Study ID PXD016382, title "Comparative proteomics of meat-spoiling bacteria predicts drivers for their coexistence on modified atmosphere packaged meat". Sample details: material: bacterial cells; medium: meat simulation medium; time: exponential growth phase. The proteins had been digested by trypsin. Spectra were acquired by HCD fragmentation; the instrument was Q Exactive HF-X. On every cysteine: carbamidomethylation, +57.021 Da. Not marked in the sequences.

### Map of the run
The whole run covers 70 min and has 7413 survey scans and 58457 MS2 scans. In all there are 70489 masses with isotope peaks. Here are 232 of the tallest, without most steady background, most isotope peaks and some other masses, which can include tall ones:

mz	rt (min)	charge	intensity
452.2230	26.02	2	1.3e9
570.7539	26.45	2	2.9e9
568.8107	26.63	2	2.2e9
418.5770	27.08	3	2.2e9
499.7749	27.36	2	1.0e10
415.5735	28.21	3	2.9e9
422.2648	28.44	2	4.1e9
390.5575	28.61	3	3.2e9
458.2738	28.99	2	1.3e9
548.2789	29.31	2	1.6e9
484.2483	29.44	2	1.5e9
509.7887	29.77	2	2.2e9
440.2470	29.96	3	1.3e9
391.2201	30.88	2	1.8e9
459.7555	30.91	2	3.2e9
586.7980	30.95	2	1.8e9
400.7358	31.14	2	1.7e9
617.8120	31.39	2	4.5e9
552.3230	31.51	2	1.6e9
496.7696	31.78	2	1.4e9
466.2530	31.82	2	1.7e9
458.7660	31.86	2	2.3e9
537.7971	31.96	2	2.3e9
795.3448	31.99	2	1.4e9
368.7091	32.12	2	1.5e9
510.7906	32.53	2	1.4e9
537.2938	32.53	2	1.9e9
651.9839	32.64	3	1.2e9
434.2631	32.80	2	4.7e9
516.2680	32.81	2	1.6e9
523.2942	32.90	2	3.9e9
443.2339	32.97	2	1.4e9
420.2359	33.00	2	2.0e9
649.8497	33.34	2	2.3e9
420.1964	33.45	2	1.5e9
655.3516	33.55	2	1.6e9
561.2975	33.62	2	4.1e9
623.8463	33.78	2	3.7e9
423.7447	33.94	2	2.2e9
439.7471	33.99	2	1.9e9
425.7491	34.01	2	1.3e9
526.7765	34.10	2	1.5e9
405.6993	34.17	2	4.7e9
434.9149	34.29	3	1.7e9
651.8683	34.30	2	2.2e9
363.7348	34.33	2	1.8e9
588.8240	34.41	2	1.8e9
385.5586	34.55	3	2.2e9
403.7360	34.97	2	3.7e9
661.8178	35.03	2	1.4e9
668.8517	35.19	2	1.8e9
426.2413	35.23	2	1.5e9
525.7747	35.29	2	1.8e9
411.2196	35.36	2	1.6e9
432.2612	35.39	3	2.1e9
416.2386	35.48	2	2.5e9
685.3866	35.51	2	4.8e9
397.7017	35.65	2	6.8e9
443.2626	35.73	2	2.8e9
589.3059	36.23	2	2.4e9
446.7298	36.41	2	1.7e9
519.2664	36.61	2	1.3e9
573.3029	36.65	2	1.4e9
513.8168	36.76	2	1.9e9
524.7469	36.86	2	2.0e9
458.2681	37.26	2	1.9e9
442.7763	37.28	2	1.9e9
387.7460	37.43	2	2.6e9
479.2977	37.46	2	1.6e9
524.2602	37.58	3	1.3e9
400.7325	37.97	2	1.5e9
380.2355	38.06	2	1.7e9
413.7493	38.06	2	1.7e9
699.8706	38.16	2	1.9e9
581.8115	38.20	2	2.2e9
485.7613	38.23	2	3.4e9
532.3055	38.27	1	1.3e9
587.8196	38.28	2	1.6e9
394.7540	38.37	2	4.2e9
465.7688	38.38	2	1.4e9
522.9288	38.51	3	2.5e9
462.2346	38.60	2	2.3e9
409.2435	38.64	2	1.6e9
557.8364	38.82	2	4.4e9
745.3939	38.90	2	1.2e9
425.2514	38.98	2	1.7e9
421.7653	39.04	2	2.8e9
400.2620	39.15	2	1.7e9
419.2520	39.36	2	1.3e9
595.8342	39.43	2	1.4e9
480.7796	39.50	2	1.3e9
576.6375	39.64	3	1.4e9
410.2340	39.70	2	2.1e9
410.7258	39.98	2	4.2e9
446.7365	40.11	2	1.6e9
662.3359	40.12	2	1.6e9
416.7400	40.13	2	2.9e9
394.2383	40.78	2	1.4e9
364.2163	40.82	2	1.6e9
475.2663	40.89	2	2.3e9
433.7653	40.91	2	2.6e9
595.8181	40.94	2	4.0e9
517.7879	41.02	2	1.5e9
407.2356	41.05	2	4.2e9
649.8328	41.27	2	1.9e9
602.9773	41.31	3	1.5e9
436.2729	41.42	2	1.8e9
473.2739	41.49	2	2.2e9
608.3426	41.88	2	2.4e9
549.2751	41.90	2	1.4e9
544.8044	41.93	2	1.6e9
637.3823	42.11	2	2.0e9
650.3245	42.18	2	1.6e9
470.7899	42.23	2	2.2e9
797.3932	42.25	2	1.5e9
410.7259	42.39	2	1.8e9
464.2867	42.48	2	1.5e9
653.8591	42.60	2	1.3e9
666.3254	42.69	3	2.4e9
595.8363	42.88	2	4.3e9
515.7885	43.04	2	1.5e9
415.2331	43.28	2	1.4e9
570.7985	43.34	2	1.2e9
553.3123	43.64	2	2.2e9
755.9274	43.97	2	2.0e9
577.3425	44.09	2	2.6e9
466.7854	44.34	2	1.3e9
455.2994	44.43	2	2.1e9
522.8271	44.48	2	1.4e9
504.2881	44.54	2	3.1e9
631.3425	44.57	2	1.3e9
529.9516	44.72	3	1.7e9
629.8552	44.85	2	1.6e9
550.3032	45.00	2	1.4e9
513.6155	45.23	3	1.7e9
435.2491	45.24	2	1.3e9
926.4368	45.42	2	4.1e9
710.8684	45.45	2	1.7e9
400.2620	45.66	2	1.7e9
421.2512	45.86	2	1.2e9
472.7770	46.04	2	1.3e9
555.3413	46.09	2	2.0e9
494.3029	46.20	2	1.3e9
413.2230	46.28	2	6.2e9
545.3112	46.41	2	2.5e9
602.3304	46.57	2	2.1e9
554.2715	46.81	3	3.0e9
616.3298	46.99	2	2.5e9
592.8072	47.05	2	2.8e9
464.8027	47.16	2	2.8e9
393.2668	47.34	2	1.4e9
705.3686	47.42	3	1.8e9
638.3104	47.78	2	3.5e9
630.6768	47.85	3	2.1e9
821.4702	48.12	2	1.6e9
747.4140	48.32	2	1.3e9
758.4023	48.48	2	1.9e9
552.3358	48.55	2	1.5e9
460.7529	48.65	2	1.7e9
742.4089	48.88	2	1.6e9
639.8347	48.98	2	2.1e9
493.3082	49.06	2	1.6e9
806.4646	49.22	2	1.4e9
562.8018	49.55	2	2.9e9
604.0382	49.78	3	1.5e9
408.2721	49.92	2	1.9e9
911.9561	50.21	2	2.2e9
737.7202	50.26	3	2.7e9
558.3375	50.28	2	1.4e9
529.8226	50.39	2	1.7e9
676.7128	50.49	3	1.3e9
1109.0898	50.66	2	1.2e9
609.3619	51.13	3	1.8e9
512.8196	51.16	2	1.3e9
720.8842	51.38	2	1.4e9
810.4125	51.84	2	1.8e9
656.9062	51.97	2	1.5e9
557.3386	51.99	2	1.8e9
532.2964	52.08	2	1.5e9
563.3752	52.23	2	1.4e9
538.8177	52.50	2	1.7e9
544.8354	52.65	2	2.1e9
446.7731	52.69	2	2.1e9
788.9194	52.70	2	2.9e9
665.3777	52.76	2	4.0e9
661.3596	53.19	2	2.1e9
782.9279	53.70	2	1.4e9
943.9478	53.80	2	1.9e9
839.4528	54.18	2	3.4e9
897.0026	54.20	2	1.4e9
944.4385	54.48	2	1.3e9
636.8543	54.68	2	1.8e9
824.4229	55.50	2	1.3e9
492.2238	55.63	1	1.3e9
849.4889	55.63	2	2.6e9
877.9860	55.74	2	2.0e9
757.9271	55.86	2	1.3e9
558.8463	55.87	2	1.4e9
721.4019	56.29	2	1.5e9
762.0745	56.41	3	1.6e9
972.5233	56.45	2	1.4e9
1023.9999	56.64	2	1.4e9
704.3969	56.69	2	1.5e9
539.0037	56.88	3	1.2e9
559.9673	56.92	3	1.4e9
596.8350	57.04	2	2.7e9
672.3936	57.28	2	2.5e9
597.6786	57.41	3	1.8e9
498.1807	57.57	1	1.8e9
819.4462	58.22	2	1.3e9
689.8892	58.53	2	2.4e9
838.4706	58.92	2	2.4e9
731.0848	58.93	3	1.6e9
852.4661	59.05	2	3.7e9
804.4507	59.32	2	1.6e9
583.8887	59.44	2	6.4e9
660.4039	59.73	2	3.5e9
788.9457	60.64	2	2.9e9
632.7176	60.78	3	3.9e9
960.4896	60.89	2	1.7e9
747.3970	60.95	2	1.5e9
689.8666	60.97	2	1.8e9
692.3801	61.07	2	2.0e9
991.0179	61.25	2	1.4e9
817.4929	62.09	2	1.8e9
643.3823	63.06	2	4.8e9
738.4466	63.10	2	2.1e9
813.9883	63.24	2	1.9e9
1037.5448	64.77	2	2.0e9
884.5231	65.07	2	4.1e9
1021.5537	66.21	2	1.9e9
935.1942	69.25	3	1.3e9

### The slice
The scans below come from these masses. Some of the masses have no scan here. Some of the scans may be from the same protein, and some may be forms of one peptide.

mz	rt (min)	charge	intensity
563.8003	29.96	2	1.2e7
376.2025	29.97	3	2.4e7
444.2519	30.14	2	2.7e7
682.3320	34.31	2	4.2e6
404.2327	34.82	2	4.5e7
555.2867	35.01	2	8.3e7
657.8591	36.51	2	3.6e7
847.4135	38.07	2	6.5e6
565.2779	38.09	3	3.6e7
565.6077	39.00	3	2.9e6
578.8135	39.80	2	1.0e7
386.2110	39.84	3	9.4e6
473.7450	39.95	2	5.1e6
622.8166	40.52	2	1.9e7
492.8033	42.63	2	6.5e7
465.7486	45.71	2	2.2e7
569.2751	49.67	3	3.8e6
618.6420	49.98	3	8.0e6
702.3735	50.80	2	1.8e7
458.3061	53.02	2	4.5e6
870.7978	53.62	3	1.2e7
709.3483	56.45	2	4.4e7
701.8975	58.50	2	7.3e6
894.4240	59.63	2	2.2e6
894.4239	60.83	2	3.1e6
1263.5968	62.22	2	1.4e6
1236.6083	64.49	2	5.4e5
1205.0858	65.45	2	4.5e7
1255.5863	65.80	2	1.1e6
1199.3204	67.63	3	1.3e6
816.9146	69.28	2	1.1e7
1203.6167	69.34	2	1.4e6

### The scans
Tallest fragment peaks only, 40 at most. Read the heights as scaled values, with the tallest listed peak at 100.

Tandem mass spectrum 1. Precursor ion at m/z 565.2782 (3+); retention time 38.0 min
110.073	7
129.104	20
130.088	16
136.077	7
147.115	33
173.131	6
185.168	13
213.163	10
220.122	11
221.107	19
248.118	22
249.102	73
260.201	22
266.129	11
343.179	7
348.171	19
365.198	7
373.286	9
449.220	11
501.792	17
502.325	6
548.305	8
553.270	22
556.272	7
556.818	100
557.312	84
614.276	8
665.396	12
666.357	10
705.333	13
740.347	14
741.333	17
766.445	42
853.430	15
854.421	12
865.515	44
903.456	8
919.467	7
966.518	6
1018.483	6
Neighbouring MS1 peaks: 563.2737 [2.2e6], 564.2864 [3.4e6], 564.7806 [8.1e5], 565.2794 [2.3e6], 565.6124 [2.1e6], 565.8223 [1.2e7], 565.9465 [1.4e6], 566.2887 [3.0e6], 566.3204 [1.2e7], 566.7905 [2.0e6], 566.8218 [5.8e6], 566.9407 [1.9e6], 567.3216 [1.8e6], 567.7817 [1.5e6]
Assignment: AQHNYVNNSLGFSDK
Posterior probability: 90%
From: Lipoteichoic acid synthase (ltaSB, A0A1D2LX46)
Fragment ions: 110.07 (imm(H)); 130.09 (y1-NH3); 136.08 (imm(Y)); 147.12 (y1); 348.17 (b6-H2O^2+); 553.27 (y5); 614.28 (b5); 666.36 (y6)

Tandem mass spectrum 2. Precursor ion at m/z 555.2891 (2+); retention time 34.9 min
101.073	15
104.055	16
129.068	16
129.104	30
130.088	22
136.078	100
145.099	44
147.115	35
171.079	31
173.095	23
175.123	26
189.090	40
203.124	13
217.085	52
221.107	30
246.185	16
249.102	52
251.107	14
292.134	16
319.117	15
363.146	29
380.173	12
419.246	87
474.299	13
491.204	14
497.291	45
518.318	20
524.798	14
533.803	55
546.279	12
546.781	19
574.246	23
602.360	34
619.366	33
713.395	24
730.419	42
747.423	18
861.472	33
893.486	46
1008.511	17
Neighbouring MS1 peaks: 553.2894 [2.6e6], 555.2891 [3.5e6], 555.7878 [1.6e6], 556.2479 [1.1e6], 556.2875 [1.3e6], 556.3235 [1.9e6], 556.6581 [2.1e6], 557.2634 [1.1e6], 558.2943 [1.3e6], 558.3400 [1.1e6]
Assignment: TDYQQDIVK
Posterior probability: 90%
From: Adenine deaminase (adeC, A0A2X0QK77)
Fragment ions: 101.07 (imm(Q)); 129.10 (y1-H2O); 130.09 (y1-NH3); 136.08 (imm(Y)); 147.12 (y1); 189.09 (a2); 217.09 (b2); 246.19 (y2); 474.30 (y4); 546.28 (precursor-H2O^2+); 602.36 (y5); 713.40 (y6-NH3); 730.42 (y6); 893.49 (y7); 1008.51 (y8)

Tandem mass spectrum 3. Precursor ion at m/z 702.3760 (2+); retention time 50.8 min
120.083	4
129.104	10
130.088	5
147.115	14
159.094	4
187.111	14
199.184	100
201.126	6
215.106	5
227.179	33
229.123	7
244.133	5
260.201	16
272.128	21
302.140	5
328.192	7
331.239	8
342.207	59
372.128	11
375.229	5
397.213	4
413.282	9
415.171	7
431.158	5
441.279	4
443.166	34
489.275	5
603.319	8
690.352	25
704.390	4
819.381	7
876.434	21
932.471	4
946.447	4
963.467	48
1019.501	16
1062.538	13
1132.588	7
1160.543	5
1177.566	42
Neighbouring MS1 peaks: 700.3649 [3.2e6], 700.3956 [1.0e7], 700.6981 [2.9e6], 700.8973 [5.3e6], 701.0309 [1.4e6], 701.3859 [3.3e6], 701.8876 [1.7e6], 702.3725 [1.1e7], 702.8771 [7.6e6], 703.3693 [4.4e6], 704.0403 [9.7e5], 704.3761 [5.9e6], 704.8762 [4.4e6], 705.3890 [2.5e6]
Assignment: LIDVSWSNNDLK
Posterior probability: 99%
From: GTP pyrophosphokinase (rsh, A0A1D2KV69)
Fragment ions: 129.10 (y1-H2O); 130.09 (y1-NH3); 147.12 (y1); 159.09 (imm(W)); 187.11 (internal VS); 199.18 (a2); 201.13 (internal ID-CO); 215.11 (internal DV); 227.18 (b2); 229.12 (internal ID); 260.20 (y2); 302.14 (internal DVS); 328.19 (internal IDV); 342.21 (b3); 375.23 (y3); 413.28 (a4); 431.16 (internal SNND); 441.28 (b4); 489.28 (y4); 603.32 (y5); 690.35 (y6); 876.43 (y7); 946.45 (y8-NH3); 963.47 (y8); 1062.54 (y9); 1160.54 (y10-NH3); 1177.57 (y10)

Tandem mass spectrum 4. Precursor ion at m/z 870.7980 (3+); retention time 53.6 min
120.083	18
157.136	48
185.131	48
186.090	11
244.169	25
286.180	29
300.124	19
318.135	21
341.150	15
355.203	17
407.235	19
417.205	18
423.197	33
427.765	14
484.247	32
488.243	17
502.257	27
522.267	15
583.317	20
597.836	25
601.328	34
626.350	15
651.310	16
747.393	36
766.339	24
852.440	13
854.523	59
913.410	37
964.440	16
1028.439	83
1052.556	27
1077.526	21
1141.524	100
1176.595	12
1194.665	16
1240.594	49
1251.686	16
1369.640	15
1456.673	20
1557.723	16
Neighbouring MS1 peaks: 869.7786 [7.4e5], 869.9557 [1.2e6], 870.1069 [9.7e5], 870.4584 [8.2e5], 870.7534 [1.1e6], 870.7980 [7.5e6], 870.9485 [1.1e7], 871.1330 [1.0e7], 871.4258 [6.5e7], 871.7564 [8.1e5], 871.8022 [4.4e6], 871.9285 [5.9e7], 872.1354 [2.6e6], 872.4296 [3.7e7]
Assignment: ANMYQSLHTTVIGPGGEPLEVQIR
Posterior probability: 60%
Could also be: another sequence or form, probability 40%
From: GTP pyrophosphokinase (rsh, A0A1D2KV69), if the peptide is right
Fragment ions: 186.09 (b2); 427.77 (y7^2+); 597.84 (y11^2+); 626.35 (y12^2+); 854.52 (y7); 1194.67 (y11); 1251.69 (y12)
Likely also present: AITSEVLDFDEVM(ox)EK (2+, m/z 871.42): 185.13 (b2); 286.18 (b3); 423.20 (y3); 502.26 (b5); 522.27 (y4); 601.33 (b6); 651.31 (y5); 766.34 (y6); 913.41 (y7); 1028.44 (y8); 1141.52 (y9); 1240.59 (y10); 1369.64 (y11); 1456.67 (y12); 1557.72 (y13)

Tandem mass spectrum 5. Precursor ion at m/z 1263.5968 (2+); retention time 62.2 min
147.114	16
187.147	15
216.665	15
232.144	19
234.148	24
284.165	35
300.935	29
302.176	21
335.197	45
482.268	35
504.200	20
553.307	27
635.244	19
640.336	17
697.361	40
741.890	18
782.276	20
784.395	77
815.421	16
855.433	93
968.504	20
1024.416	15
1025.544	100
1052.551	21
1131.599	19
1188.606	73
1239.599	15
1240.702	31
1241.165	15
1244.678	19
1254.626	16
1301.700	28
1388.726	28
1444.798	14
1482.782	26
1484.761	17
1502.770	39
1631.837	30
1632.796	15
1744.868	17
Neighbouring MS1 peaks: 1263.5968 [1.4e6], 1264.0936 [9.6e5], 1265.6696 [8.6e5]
Assignment: TSDAEMM(ox)LENSLYGLASGSAFTSK
Posterior probability: 90%
Could also be: TSDAEM(ox)MLENSLYGLASGSAFTSK, probability 5%
Too few site-determining ions to place the modification firmly.
From: Lipoteichoic acid synthase (ltaSB, A0A1D2LX46)
Fragment ions for the first candidate: 147.11 (y1); 234.15 (y2); 335.20 (y3); 482.27 (y4); 504.20 (b5); 553.31 (y5); 635.24 (b6); 640.34 (y6); 697.36 (y7); 782.28 (b7); 784.40 (y8); 855.43 (y9); 1024.42 (b9); 1025.54 (y11); 1188.61 (y12); 1301.70 (y13); 1388.73 (y14); 1484.76 (y15-H2O); 1502.77 (y15)

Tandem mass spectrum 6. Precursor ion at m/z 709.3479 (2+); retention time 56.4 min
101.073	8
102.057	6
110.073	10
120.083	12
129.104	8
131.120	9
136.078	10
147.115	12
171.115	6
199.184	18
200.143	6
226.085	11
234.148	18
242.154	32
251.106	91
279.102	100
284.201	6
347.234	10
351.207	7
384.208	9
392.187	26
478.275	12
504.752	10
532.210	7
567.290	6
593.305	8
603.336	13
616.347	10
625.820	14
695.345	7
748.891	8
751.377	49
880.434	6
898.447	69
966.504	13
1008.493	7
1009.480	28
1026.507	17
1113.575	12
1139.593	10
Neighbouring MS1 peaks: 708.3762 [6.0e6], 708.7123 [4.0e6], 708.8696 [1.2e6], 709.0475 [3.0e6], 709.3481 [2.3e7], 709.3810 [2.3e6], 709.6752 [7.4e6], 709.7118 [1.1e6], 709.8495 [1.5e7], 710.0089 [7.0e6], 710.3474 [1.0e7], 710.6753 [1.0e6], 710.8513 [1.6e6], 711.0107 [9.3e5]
Assignment: DYLQFGTDMLSK
Posterior probability: 99%
From: Lipoteichoic acid synthase (ltaSB, A0A1D2LX46)
Fragment ions: 101.07 (imm(Q)); 120.08 (imm(F)); 129.10 (y1-H2O); 136.08 (imm(Y)); 147.12 (y1); 234.15 (y2); 242.15 (internal LQ); 251.11 (a2); 279.10 (b2); 347.23 (y3); 392.19 (b3); 478.28 (y4); 504.75 (y9-H2O^2+); 593.31 (y5); 751.38 (y7); 880.43 (y8-H2O); 898.45 (y8); 1008.49 (y9-H2O); 1009.48 (y9-NH3); 1026.51 (y9); 1139.59 (y10)

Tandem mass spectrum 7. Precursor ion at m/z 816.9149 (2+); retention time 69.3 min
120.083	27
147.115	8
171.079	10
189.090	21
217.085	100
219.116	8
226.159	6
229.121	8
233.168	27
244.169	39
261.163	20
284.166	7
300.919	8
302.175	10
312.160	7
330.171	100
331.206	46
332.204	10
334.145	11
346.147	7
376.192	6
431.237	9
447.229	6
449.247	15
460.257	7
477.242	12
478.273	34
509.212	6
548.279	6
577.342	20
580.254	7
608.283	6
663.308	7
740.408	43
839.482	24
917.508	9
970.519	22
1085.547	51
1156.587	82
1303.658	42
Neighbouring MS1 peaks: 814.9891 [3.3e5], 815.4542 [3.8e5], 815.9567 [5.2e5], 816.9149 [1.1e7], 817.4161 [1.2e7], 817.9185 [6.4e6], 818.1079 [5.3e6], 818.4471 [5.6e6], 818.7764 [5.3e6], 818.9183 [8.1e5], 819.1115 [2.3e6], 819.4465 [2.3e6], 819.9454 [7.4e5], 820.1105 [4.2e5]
Assignment: TDLFADMVYVFSPK
Posterior probability: 99%
From: GTP pyrophosphokinase (rsh, A0A1D2KV69)
Fragment ions: 120.08 (imm(F)); 147.12 (y1); 189.09 (a2); 217.09 (b2); 219.12 (internal FA); 226.16 (y2-H2O); 229.12 (internal DL); 233.17 (internal LF-CO); 244.17 (y2); 261.16 (internal LF); 302.18 (a3); 312.16 (b3-H2O); 330.17 (b3); 331.21 (y3); 332.20 (internal LFA); 334.15 (internal FAD); 346.15 (internal DMV); 376.19 (internal DLF); 431.24 (internal VFSP); 447.23 (internal DLFA); 449.25 (a4); 460.26 (y4-H2O); 477.24 (b4); 478.27 (y4); 509.21 (internal DMVY); 548.28 (b5); 577.34 (y5); 663.31 (b6); 740.41 (y6); 839.48 (y7); 970.52 (y8); 1085.55 (y9); 1156.59 (y10); 1303.66 (y11)

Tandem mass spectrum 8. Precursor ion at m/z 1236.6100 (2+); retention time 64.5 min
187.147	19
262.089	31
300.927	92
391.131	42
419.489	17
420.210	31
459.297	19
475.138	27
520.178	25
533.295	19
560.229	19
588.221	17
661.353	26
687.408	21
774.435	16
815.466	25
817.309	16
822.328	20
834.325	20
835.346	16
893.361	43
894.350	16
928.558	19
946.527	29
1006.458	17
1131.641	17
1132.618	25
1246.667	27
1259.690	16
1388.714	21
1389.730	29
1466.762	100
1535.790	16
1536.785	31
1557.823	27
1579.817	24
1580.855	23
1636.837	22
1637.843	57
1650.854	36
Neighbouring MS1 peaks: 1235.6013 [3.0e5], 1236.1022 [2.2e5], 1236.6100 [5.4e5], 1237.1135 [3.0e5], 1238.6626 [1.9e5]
Assignment: DEDDLYAAIGYNSVTALQIMNR
Posterior probability: 99%
From: GTP pyrophosphokinase (rsh, A0A1D2KV69)
Fragment ions: 420.21 (y3); 475.14 (b4); 533.30 (y4); 560.23 (a5); 588.22 (b5); 661.35 (y5); 774.44 (y6); 822.33 (b7); 893.36 (b8); 946.53 (y8); 1006.46 (b9); 1132.62 (y10); 1246.67 (y11); 1466.76 (y13); 1579.82 (y14); 1650.85 (y15)

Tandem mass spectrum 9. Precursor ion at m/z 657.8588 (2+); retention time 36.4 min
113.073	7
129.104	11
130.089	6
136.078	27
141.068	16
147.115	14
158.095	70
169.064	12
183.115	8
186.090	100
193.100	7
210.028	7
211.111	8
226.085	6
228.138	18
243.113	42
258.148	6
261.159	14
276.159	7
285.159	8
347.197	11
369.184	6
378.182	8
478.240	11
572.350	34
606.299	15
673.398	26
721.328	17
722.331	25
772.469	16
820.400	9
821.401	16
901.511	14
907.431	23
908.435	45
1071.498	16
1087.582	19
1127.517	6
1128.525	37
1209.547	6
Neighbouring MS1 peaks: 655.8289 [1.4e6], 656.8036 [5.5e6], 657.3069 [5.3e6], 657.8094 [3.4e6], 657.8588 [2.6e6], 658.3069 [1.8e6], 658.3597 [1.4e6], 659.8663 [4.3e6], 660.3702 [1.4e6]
Assignment: LNGEEVTPTINK
Posterior probability: 99%
From: Lipoteichoic acid synthase (ltaSB, A0A1D2LX46)
Fragment ions: 129.10 (y1-H2O); 130.09 (y1-NH3); 147.12 (y1); 211.11 (b2-NH3); 228.14 (b2); 261.16 (y2); 285.16 (b3); 572.35 (y5); 673.40 (y6); 772.47 (y7); 901.51 (y8); 1087.58 (y10)
Likely also present: NAGYSVDGAMAEK (2+, m/z 656.80): 186.09 (b2); 243.11 (b3); 276.16 (y2); 347.20 (y3); 478.24 (y4); 606.30 (y6); 721.33 (y7); 820.40 (y8); 907.43 (y9); 1127.52 (y11)

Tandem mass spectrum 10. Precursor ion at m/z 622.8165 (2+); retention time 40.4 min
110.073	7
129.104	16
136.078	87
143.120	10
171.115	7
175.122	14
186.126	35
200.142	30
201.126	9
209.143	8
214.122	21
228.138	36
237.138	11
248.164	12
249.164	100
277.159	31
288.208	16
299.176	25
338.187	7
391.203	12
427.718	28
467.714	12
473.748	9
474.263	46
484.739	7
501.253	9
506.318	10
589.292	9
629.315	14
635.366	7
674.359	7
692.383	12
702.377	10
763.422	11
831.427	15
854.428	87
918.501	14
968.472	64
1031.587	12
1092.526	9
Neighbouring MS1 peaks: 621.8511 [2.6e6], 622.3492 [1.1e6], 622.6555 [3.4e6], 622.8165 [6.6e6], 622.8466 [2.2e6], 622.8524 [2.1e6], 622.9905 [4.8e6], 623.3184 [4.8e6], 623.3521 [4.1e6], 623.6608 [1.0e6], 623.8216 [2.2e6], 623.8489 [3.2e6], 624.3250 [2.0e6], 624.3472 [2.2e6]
Assignment: YINPQQYYR
Posterior probability: 85%
Could also be: YLNPQQYYR, probability 15%
Leucine and isoleucine cannot be told apart here.
From: GTP pyrophosphokinase (rsh, A0A1D2KV69)
Fragment ions for the first candidate: 136.08 (imm(Y)); 175.12 (y1); 200.14 (internal IN-CO); 228.14 (internal IN); 249.16 (a2); 277.16 (b2); 338.19 (y2); 391.20 (b3); 427.72 (y6^2+); 484.74 (y7^2+); 501.25 (y3); 629.32 (y4); 854.43 (y6); 968.47 (y7)
Likely also present: HVVGLEGANSAEIDPETK (3+, m/z 622.65): 237.14 (b2); 248.16 (y2); 474.26 (y4); 506.32 (b5); 589.29 (y5); 692.38 (b7); 702.38 (y6); 763.42 (b8); 831.43 (y7)

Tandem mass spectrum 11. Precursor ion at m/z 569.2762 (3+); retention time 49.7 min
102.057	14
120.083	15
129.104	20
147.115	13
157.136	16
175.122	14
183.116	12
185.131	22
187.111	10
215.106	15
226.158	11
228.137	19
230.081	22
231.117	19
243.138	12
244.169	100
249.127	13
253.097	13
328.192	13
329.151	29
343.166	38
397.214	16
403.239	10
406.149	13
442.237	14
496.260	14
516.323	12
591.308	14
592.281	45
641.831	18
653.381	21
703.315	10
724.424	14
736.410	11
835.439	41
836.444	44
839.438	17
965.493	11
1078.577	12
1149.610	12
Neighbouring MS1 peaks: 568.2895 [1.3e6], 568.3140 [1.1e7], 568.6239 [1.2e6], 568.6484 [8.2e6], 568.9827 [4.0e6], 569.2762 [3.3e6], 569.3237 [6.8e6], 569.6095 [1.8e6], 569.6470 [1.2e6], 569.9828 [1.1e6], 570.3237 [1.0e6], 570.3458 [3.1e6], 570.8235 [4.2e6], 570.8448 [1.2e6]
Assignment: EFM(ox)TDDNLAHIIDR
Posterior probability: 90%
From: GTP pyrophosphokinase (rsh, A0A1D2KV69)
Fragment ions: 102.06 (a1); 120.08 (imm(F)); 175.12 (y1); 249.13 (a2); 403.24 (y3); 406.15 (b3-H2O); 516.32 (y4); 591.31 (y10^2+); 641.83 (y11^2+); 653.38 (y5); 724.42 (y6)

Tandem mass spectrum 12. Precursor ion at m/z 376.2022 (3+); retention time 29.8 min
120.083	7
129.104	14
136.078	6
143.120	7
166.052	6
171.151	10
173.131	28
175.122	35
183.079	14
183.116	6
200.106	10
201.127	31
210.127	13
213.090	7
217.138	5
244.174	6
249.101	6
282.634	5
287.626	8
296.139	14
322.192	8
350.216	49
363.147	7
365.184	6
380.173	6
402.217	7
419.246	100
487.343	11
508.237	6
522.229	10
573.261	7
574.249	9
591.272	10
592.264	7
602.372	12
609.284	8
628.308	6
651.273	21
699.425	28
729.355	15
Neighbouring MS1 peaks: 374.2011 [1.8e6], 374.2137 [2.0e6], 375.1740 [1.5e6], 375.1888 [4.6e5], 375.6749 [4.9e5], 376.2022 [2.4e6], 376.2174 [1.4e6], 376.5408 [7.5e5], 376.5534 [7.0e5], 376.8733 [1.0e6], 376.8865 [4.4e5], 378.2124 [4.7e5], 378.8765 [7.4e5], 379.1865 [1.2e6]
Assignment: QHNQTVPFR
Posterior probability: 99%
From: Lipoteichoic acid synthase (ltaSB, A0A1D2LX46)
Fragment ions: 120.08 (imm(F)); 175.12 (y1); 210.13 (y3^2+); 249.10 (b2-NH3); 296.14 (b5-H2O^2+); 322.19 (y2); 363.15 (b3-NH3); 380.17 (b3); 402.22 (y3-NH3); 419.25 (y3); 508.24 (b4); 591.27 (b5-H2O); 609.28 (b5)

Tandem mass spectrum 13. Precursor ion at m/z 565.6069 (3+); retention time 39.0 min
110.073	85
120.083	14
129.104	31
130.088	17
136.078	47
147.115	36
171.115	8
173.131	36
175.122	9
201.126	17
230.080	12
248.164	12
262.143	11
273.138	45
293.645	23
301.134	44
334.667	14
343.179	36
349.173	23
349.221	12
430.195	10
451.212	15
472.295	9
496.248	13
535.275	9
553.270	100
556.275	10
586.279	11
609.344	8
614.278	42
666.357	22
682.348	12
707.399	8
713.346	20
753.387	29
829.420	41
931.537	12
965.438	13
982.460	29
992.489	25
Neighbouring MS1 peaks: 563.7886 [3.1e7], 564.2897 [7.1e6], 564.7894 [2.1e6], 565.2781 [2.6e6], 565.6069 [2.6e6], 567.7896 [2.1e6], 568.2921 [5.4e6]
Against scan 1, the neutral mass is about 0.99 Da heavier. The peaks in common include that scan's b5, y1, y5 and y6.
Assignment: AQHNYVNN(deam)SLGFSDK
Posterior probability: 65%
Could also be: AQHNYVN(deam)NSLGFSDK, probability 35%
Too few site-determining ions to place the modification firmly.
From: Lipoteichoic acid synthase (ltaSB, A0A1D2LX46)
Fragment ions for the first candidate: 110.07 (imm(H)); 120.08 (imm(F)); 129.10 (y1-H2O); 130.09 (y1-NH3); 136.08 (imm(Y)); 147.12 (y1); 171.12 (internal LG); 173.13 (internal SL-CO); 201.13 (internal SL); 230.08 (internal NN(deam)); 262.14 (y2); 349.17 (y3); 451.21 (b4); 496.25 (y4); 553.27 (y5); 586.28 (a5); 614.28 (b5); 666.36 (y6); 713.35 (b6); 753.39 (y7); 965.44 (y9-NH3); 982.46 (y9)

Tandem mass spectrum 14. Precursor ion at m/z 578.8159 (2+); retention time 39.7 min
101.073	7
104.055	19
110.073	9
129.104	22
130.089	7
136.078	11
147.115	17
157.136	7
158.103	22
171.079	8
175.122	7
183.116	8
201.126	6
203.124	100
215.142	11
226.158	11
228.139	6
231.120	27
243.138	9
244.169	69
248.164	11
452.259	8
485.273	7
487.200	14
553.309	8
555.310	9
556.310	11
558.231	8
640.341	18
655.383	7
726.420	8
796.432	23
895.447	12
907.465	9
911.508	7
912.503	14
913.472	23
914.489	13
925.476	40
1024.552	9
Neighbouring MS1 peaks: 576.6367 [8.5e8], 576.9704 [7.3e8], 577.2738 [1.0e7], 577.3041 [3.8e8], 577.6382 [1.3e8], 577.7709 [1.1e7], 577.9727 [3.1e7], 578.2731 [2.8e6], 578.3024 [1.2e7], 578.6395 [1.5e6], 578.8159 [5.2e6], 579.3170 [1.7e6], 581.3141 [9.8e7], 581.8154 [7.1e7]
Assignment: ELLAHSFDPK
Posterior probability: 90%
From: GTP pyrophosphokinase (rsh, A0A1D2KV69)
Fragment ions: 110.07 (imm(H)); 130.09 (y1-NH3); 147.12 (y1); 215.14 (a2); 243.14 (b2); 244.17 (y2); 895.45 (b8-H2O); 914.49 (y8)

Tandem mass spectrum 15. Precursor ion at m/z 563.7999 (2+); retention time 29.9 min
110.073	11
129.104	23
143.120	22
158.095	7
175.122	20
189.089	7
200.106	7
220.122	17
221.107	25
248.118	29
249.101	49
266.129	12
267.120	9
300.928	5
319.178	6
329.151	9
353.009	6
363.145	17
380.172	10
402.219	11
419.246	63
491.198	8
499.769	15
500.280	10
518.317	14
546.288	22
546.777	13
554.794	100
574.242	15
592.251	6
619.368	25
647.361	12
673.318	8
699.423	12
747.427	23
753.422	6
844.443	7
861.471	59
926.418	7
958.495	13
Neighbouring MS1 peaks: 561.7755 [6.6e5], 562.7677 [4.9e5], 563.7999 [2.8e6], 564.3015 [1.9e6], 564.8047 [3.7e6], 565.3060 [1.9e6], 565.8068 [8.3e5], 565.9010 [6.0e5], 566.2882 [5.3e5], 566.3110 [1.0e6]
Same neutral mass as scan 12, in a different charge state and at about the same time. Recurring here: that scan's b3, y1 and y3.
Assignment: QHNQTVPFR
Posterior probability: 99%
From: Lipoteichoic acid synthase (ltaSB, A0A1D2LX46)
Fragment ions: 110.07 (imm(H)); 158.10 (y1-NH3); 175.12 (y1); 248.12 (b2-H2O); 249.10 (b2-NH3); 266.13 (b2); 363.15 (b3-NH3); 380.17 (b3); 402.22 (y3-NH3); 419.25 (y3); 499.77 (y8^2+); 518.32 (y4); 554.79 (precursor-H2O^2+); 592.25 (b5-NH3); 619.37 (y5); 747.43 (y6); 844.44 (y7-NH3); 861.47 (y7)

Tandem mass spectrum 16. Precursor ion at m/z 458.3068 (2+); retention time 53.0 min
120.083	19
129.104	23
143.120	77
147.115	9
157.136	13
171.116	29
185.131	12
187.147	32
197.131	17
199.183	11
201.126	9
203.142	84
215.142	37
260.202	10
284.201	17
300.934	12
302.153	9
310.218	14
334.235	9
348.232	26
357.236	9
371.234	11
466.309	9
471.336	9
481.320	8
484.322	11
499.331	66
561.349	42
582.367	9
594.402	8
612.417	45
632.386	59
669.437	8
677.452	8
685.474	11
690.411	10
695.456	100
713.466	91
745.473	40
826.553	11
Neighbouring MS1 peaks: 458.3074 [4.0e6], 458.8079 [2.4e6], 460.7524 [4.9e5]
Assignment: KTVGILTLA
Posterior probability: 98%
From: Lipoteichoic acid synthase (ltaSB, A0A1D2LX46)
Fragment ions: 143.12 (internal GI-CO); 171.12 (internal GI); 185.13 (y2-H2O); 187.15 (internal LT-CO); 197.13 (internal LT-H2O); 201.13 (internal TV); 203.14 (y2); 215.14 (internal LT); 284.20 (internal GIL); 348.23 (b7-H2O^2+); 357.24 (b7^2+); 371.23 (internal TVGI); 471.34 (a5); 481.32 (b5-H2O); 499.33 (b5); 594.40 (b6-H2O); 612.42 (b6); 685.47 (a7); 695.46 (b7-H2O); 713.47 (b7); 826.55 (b8)

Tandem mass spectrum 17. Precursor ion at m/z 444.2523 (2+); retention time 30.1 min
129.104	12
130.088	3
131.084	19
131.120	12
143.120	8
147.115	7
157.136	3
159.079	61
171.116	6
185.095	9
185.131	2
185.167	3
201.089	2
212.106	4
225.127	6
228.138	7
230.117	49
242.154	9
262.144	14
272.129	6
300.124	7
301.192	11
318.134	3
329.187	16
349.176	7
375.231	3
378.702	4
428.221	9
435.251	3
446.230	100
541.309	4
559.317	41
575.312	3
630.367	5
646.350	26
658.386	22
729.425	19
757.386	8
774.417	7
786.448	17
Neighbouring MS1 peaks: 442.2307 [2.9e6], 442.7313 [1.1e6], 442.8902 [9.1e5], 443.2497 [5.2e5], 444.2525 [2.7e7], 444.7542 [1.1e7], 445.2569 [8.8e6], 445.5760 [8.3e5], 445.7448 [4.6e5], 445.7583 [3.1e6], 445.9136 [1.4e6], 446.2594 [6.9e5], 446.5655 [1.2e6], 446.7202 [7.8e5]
Assignment: TGAVIPSDK
Posterior probability: 99%
From: Lipoteichoic acid synthase (ltaSB, A0A1D2LX46)
Fragment ions: 129.10 (y1-H2O); 130.09 (y1-NH3); 131.08 (a2); 143.12 (internal AV-CO); 147.12 (y1); 159.08 (b2); 171.12 (internal AV); 185.10 (internal PS); 212.11 (b3-H2O); 228.14 (internal GAV); 230.12 (b3); 262.14 (y2); 300.12 (internal PSD); 301.19 (a4); 329.19 (b4); 349.18 (y3); 428.22 (y4-H2O); 435.25 (precursor-H2O^2+); 446.23 (y4); 541.31 (y5-H2O); 559.32 (y5); 658.39 (y6); 729.43 (y7); 786.45 (y8)

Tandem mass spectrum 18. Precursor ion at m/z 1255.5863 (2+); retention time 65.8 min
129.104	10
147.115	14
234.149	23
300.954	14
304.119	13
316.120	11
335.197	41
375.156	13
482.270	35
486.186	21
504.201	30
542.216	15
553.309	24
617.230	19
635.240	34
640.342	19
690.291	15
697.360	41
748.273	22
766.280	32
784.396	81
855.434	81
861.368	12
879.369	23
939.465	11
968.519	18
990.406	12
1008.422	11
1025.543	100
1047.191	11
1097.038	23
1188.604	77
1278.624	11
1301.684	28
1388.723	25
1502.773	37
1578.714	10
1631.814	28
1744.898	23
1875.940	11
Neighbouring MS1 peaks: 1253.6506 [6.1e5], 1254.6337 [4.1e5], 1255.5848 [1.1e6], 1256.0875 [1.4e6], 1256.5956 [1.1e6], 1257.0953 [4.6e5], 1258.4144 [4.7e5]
Relative to scan 5, the neutral mass is about 16.02 Da lighter. Recurring here: scan 5's y7, y8, y9, y11, y12, y13, y14 and y15.
Assignment: TSDAEMMLENSLYGLASGSAFTSK
Posterior probability: 90%
From: Lipoteichoic acid synthase (ltaSB, A0A1D2LX46)
Fragment ions: 129.10 (y1-H2O); 147.12 (y1); 234.15 (y2); 304.12 (b3); 316.12 (internal DAE); 335.20 (y3); 375.16 (b4); 482.27 (y4); 486.19 (b5-H2O); 504.20 (b5); 553.31 (y5); 617.23 (b6-H2O); 635.24 (b6); 640.34 (y6); 697.36 (y7); 748.27 (b7-H2O); 766.28 (b7); 784.40 (y8); 855.43 (y9); 861.37 (b8-H2O); 879.37 (b8); 968.52 (y10); 990.41 (b9-H2O); 1008.42 (b9); 1025.54 (y11); 1188.60 (y12); 1301.68 (y13); 1388.72 (y14); 1502.77 (y15); 1631.81 (y16); 1744.90 (y17); 1875.94 (y18)

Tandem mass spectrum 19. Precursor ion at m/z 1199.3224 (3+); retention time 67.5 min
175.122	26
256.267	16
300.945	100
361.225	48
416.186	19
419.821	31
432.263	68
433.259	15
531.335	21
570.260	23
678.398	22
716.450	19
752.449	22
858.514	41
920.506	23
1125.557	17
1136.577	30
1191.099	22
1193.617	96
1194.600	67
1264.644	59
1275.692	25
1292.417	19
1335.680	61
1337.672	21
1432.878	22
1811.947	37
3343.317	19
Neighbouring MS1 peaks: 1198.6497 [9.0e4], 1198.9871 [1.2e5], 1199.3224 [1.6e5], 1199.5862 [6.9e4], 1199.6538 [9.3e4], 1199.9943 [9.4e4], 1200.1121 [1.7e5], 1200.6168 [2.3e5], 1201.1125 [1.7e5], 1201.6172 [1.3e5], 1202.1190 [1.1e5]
Assignment: no reliable match

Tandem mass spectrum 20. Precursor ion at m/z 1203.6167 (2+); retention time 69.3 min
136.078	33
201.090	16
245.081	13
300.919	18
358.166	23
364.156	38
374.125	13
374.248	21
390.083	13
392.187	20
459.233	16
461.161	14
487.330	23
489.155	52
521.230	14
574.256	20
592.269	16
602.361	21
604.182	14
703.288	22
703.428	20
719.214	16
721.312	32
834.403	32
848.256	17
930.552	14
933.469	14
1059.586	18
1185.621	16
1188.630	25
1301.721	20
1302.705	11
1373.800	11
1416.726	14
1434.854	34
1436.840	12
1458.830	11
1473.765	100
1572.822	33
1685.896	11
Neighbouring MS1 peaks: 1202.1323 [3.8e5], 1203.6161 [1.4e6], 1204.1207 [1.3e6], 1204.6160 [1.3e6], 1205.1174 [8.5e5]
Assignment: EAYLDELVGDIEENLTDLNIK
Posterior probability: 99%
From: GTP pyrophosphokinase (rsh, A0A1D2KV69)
Fragment ions: 136.08 (imm(Y)); 201.09 (b2); 245.08 (internal DE); 358.17 (internal LDE); 364.16 (b3); 374.25 (y3); 392.19 (internal YLD); 459.23 (b4-H2O); 487.33 (y4); 521.23 (internal YLDE); 574.26 (b5-H2O); 592.27 (b5); 602.36 (y5); 721.31 (b6); 834.40 (b7); 930.55 (y8); 933.47 (b8); 1059.59 (y9); 1188.63 (y10); 1301.72 (y11); 1416.73 (y12); 1473.77 (y13); 1572.82 (y14); 1685.90 (y15)

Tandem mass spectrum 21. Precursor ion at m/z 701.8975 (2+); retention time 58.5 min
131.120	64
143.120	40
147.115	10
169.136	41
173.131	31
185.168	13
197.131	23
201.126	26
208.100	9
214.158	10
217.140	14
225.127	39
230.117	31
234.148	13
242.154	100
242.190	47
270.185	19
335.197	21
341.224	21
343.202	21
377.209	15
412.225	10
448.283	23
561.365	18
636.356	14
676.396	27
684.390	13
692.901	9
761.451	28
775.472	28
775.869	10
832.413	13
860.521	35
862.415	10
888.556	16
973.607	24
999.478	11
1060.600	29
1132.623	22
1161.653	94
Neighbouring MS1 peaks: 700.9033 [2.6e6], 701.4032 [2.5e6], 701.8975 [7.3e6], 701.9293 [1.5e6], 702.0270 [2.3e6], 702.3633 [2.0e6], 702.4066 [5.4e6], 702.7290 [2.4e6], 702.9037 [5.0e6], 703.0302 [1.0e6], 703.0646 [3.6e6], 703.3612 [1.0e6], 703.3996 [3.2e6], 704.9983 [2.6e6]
Assignment: LQTGDIVDILTSK
Posterior probability: 90%
From: GTP pyrophosphokinase (rsh, A0A1D2KV69)
Fragment ions: 147.12 (y1); 214.16 (a2); 225.13 (b2-NH3); 230.12 (internal QT); 234.15 (y2); 242.15 (b2); 335.20 (y3); 343.20 (b3); 448.28 (y4); 561.37 (y5); 636.36 (y12-H2O^2+); 676.40 (y6); 692.90 (precursor-H2O^2+); 775.47 (y7); 888.56 (y8); 1060.60 (y10); 1161.65 (y11)
Likely also present: SLTQLVTVAITEK (2+, m/z 701.92): 201.13 (b2); 377.21 (y3); 761.45 (y7); 860.52 (y8); 973.61 (y9)

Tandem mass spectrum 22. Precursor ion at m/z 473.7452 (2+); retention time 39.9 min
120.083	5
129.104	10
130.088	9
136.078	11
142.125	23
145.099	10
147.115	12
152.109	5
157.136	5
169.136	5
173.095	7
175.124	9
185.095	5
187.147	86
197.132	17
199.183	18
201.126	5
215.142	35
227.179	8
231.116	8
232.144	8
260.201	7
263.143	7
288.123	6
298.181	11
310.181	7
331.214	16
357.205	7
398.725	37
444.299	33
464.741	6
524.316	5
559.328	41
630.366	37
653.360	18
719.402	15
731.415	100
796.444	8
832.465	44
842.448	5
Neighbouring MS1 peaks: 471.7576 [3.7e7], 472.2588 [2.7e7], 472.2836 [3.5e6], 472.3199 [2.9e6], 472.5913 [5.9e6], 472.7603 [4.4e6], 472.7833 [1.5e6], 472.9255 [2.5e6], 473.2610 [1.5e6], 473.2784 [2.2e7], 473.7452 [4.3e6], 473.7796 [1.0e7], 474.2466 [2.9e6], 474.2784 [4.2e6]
Assignment: QFM(ox)TYLK
Posterior probability: 90%
From: Lipoteichoic acid synthase (ltaSB, A0A1D2LX46)
Fragment ions: 120.08 (imm(F)); 130.09 (y1-NH3); 136.08 (imm(Y)); 147.12 (y1); 260.20 (y2); 464.74 (precursor-H2O^2+); 524.32 (y4)

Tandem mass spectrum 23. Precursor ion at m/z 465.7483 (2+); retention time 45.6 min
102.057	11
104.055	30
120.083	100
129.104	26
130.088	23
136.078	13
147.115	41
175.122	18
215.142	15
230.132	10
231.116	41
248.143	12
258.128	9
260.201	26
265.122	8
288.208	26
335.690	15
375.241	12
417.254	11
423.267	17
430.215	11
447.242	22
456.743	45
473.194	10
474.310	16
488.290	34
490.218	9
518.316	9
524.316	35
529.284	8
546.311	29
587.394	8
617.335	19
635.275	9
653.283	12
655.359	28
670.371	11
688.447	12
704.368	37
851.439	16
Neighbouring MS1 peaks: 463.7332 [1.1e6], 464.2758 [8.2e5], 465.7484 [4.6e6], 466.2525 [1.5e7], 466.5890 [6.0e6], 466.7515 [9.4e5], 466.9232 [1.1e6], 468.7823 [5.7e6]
Against scan 22, the neutral mass is about 15.99 Da lighter. Shared peaks include scan 22's y1, y2 and y4.
Assignment: QFMTYLK
Posterior probability: 99%
From: Lipoteichoic acid synthase (ltaSB, A0A1D2LX46)
Fragment ions: 104.06 (imm(M)); 120.08 (imm(F)); 129.10 (y1-H2O); 130.09 (y1-NH3); 136.08 (imm(Y)); 147.12 (y1); 248.14 (a2); 258.13 (b2-H2O); 260.20 (y2); 265.12 (internal TY); 423.27 (y3); 456.74 (precursor-H2O^2+); 490.22 (b4-H2O); 524.32 (y4); 653.28 (b5-H2O); 655.36 (y5)
Likely also present: KGNFVFSEAELR (3+, m/z 466.25): 175.12 (y1); 288.21 (y2); 417.25 (y3); 447.24 (b4); 488.29 (y4); 546.31 (b5); 617.34 (y5); 704.37 (y6); 851.44 (y7)

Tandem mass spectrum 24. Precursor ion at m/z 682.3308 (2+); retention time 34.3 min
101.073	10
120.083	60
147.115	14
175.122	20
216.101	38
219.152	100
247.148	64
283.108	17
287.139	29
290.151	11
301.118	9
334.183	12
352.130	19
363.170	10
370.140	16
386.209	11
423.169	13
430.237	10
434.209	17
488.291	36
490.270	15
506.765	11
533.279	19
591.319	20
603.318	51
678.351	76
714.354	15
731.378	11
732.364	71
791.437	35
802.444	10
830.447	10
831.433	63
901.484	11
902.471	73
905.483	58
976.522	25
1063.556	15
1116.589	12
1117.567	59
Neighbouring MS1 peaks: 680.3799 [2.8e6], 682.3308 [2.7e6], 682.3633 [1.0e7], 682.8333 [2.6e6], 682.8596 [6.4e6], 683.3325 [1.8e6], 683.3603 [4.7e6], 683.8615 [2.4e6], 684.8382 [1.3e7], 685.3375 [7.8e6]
Assignment: EGNSANLSTSIDR
Posterior probability: 90%
From: GTP pyrophosphokinase (rsh, A0A1D2KV69)
Fragment ions: 175.12 (y1); 283.11 (b3-H2O); 290.15 (y2); 301.12 (b3); 370.14 (b4-H2O); 386.21 (y3-NH3); 490.27 (y4); 591.32 (y5); 678.35 (y6); 791.44 (y7); 905.48 (y8); 976.52 (y9); 1063.56 (y10)
Likely also present: VFSQAVENGGQVK (2+, m/z 681.87): 147.12 (y1); 247.15 (b2); 334.18 (b3); 488.29 (y5); 533.28 (b5); 731.38 (y7); 830.45 (y8); 901.48 (y9); 1116.59 (y11)

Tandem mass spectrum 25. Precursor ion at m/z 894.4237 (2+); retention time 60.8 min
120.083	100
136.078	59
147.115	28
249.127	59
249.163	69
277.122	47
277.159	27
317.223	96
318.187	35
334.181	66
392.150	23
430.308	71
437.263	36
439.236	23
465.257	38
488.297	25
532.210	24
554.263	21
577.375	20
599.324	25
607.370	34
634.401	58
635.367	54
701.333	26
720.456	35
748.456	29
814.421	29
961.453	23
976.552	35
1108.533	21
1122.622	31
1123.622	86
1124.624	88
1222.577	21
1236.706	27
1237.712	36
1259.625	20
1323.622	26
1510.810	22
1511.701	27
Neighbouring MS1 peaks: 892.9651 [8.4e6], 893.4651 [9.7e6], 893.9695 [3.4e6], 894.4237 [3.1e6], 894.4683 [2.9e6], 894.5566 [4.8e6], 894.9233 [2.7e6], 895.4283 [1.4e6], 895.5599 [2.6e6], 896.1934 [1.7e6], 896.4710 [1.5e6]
Assignment: YLGMTNFM(ox)LFDTYR
Posterior probability: 99%
From: Lipoteichoic acid synthase (ltaSB, A0A1D2LX46)
Fragment ions: 120.08 (imm(F)); 136.08 (imm(Y)); 249.16 (a2); 277.16 (b2); 334.18 (b3); 439.24 (y3); 554.26 (y4); 701.33 (y5); 814.42 (y6); 961.45 (y7); 1108.53 (y8); 1222.58 (y9); 1259.63 (y10-CH4SO); 1323.62 (y10); 1511.70 (y12)

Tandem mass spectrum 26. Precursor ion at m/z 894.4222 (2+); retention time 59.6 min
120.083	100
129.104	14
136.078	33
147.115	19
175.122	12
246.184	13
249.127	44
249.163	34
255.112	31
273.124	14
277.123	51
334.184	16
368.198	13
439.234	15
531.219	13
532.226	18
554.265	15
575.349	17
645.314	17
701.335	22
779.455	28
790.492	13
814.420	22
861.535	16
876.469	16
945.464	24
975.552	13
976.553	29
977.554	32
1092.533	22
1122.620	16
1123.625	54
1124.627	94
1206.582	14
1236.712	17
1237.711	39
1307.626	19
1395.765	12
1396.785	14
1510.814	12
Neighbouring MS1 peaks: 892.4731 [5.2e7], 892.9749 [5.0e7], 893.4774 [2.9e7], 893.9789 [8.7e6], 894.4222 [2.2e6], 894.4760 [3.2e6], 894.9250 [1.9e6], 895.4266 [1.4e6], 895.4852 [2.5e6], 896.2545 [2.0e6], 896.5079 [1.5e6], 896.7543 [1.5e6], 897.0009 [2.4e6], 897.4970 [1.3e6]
The same precursor as scan 25. A modification may sit on another residue here, which would move the fragments between the two sites. The peaks in common include that scan's b3, y3, y4, y5 and y6.
Assignment: YLGM(ox)TNFMLFDTYR
Posterior probability: 99%
From: Lipoteichoic acid synthase (ltaSB, A0A1D2LX46)
Fragment ions: 120.08 (imm(F)); 136.08 (imm(Y)); 175.12 (y1); 249.16 (a2); 334.18 (b3); 439.23 (y3); 554.27 (y4); 645.31 (y10-H2O^2+); 701.34 (y5); 814.42 (y6); 945.46 (y7); 1092.53 (y8); 1206.58 (y9); 1307.63 (y10)

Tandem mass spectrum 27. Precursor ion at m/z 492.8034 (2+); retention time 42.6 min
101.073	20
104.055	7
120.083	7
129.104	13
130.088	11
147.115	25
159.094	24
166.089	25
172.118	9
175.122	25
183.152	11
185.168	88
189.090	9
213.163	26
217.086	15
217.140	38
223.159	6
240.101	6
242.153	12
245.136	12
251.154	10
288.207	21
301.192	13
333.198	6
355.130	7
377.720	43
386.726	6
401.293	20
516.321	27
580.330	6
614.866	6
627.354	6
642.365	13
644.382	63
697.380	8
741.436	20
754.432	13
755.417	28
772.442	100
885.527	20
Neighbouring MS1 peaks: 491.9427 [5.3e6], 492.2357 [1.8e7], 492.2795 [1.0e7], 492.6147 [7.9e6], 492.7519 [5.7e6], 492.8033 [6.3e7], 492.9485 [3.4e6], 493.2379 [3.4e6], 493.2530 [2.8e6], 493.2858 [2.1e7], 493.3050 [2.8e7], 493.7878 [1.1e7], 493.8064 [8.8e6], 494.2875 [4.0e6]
Assignment: VLQQDLLR
Posterior probability: 99%
From: Lipoteichoic acid synthase (ltaSB, A0A1D2LX46)
Fragment ions: 101.07 (imm(Q)); 175.12 (y1); 185.17 (a2); 213.16 (b2); 242.15 (internal LQ); 288.21 (y2); 377.72 (y6-H2O^2+); 386.73 (y6^2+); 401.29 (y3); 516.32 (y4); 627.35 (y5-NH3); 644.38 (y5); 754.43 (y6-H2O); 755.42 (y6-NH3); 772.44 (y6); 885.53 (y7)

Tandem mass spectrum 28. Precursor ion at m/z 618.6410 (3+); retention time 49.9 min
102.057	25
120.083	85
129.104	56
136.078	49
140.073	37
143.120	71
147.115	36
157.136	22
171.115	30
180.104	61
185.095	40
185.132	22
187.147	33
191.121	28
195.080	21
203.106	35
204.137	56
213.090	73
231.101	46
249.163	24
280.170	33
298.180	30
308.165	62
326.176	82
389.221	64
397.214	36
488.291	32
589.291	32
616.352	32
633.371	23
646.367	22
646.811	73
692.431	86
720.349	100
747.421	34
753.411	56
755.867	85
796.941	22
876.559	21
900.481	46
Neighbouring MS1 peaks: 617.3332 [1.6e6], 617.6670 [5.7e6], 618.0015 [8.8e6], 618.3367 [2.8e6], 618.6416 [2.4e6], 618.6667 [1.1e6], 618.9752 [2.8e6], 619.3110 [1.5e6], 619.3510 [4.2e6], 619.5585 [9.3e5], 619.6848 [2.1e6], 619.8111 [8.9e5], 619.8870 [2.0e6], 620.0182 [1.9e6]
Assignment: ETIAFDNYFHQVGQGK
Posterior probability: 99%
From: Lipoteichoic acid synthase (ltaSB, A0A1D2LX46)
Fragment ions: 102.06 (a1); 120.08 (imm(F)); 129.10 (y1-H2O); 136.08 (imm(Y)); 147.12 (y1); 157.14 (internal IA-CO); 185.13 (internal IA); 203.11 (a2); 204.14 (y2); 213.09 (b2-H2O); 231.10 (b2); 326.18 (b3-H2O); 389.22 (y4); 397.21 (b4-H2O); 488.29 (y5); 616.35 (y6); 646.81 (y11^2+); 720.35 (y12^2+); 753.41 (y7); 755.87 (y13^2+); 900.48 (y8)

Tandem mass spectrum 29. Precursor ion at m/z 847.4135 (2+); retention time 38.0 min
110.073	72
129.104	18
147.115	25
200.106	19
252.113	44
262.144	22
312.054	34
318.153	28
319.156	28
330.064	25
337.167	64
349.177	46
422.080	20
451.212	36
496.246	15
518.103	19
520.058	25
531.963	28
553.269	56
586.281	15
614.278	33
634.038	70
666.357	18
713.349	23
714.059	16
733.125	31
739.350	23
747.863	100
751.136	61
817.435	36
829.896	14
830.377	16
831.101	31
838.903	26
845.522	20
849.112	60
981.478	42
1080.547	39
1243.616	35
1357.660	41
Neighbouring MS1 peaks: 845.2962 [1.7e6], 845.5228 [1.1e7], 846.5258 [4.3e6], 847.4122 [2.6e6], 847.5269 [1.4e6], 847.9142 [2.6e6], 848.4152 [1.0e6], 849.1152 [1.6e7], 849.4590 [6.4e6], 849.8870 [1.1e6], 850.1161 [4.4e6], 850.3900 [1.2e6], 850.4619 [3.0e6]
The same neutral mass as scan 1, in a different charge state and at about the same time. Shared peaks include that scan's b5, y1, y5 and y6.
Assignment: AQHNYVNNSLGFSDK
Posterior probability: 99%
From: Lipoteichoic acid synthase (ltaSB, A0A1D2LX46)
Fragment ions: 110.07 (imm(H)); 129.10 (y1-H2O); 147.12 (y1); 200.11 (b2); 252.11 (internal HN); 262.14 (y2); 319.16 (b3-H2O); 337.17 (b3); 349.18 (y3); 451.21 (b4); 496.25 (y4); 553.27 (y5); 586.28 (a5); 614.28 (b5); 666.36 (y6); 713.35 (b6); 739.35 (y13-NH3^2+); 747.86 (y13^2+); 838.90 (precursor-NH3^2+); 981.48 (y9); 1080.55 (y10); 1243.62 (y11); 1357.66 (y12)

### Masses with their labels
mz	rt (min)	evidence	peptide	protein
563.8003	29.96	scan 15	QHNQTVPFR	ltaSB
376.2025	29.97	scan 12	QHNQTVPFR	ltaSB
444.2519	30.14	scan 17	TGAVIPSDK	ltaSB
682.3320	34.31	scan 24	EGNSANLSTSIDR	rsh
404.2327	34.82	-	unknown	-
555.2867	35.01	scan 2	TDYQQDIVK	adeC
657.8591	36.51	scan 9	LNGEEVTPTINK	ltaSB
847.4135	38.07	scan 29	AQHNYVNNSLGFSDK	ltaSB
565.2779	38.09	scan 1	AQHNYVNNSLGFSDK	ltaSB
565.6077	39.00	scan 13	AQHNYVNN(deam)SLGFSDK (site uncertain)	ltaSB
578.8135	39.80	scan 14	ELLAHSFDPK	rsh
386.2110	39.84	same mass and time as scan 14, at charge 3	ELLAHSFDPK	rsh
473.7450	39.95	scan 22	QFM(ox)TYLK	ltaSB
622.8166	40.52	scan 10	YINPQQYYR	rsh
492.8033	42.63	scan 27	VLQQDLLR	ltaSB
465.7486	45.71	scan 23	QFMTYLK	ltaSB
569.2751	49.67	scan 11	EFM(ox)TDDNLAHIIDR	rsh
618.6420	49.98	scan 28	ETIAFDNYFHQVGQGK	ltaSB
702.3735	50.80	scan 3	LIDVSWSNNDLK	rsh
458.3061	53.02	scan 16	KTVGILTLA	ltaSB
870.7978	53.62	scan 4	ANMYQSLHTTVIGPGGEPLEVQIR (uncertain)	rsh, if the peptide is right
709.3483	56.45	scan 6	DYLQFGTDMLSK	ltaSB
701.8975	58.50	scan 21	LQTGDIVDILTSK	rsh
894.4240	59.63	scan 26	YLGM(ox)TNFMLFDTYR	ltaSB
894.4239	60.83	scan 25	YLGMTNFM(ox)LFDTYR	ltaSB
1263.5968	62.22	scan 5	TSDAEMM(ox)LENSLYGLASGSAFTSK (site uncertain)	ltaSB
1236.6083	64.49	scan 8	DEDDLYAAIGYNSVTALQIMNR	rsh
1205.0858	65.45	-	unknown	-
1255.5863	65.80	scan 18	TSDAEMMLENSLYGLASGSAFTSK	ltaSB
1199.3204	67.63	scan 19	unknown	-
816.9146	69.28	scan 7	TDLFADMVYVFSPK	rsh
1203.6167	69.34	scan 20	EAYLDELVGDIEENLTDLNIK	rsh

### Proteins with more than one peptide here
- Scans 1, 5, 6, 9, 12, 13, 15, 16, 17, 18, 22, 23, 25, 26, 27, 28 and 29: 11 peptides of Lipoteichoic acid synthase (ltaSB, A0A1D2LX46). These scans cover residues 158-166, 197-210, 270-281, 287-326, 456-462, 546-566, 587-595 and 602-624 of its 657 residues.
- Scans 3, 7, 8, 10, 11, 14, 20, 21 and 24: 9 peptides of GTP pyrophosphokinase (rsh, A0A1D2KV69). These scans cover residues 194-202, 215-235, 348-360, 387-400, 443-455, 500-523, 528-549 and 649-660 of its 742 residues. Scan 4 may belong here too.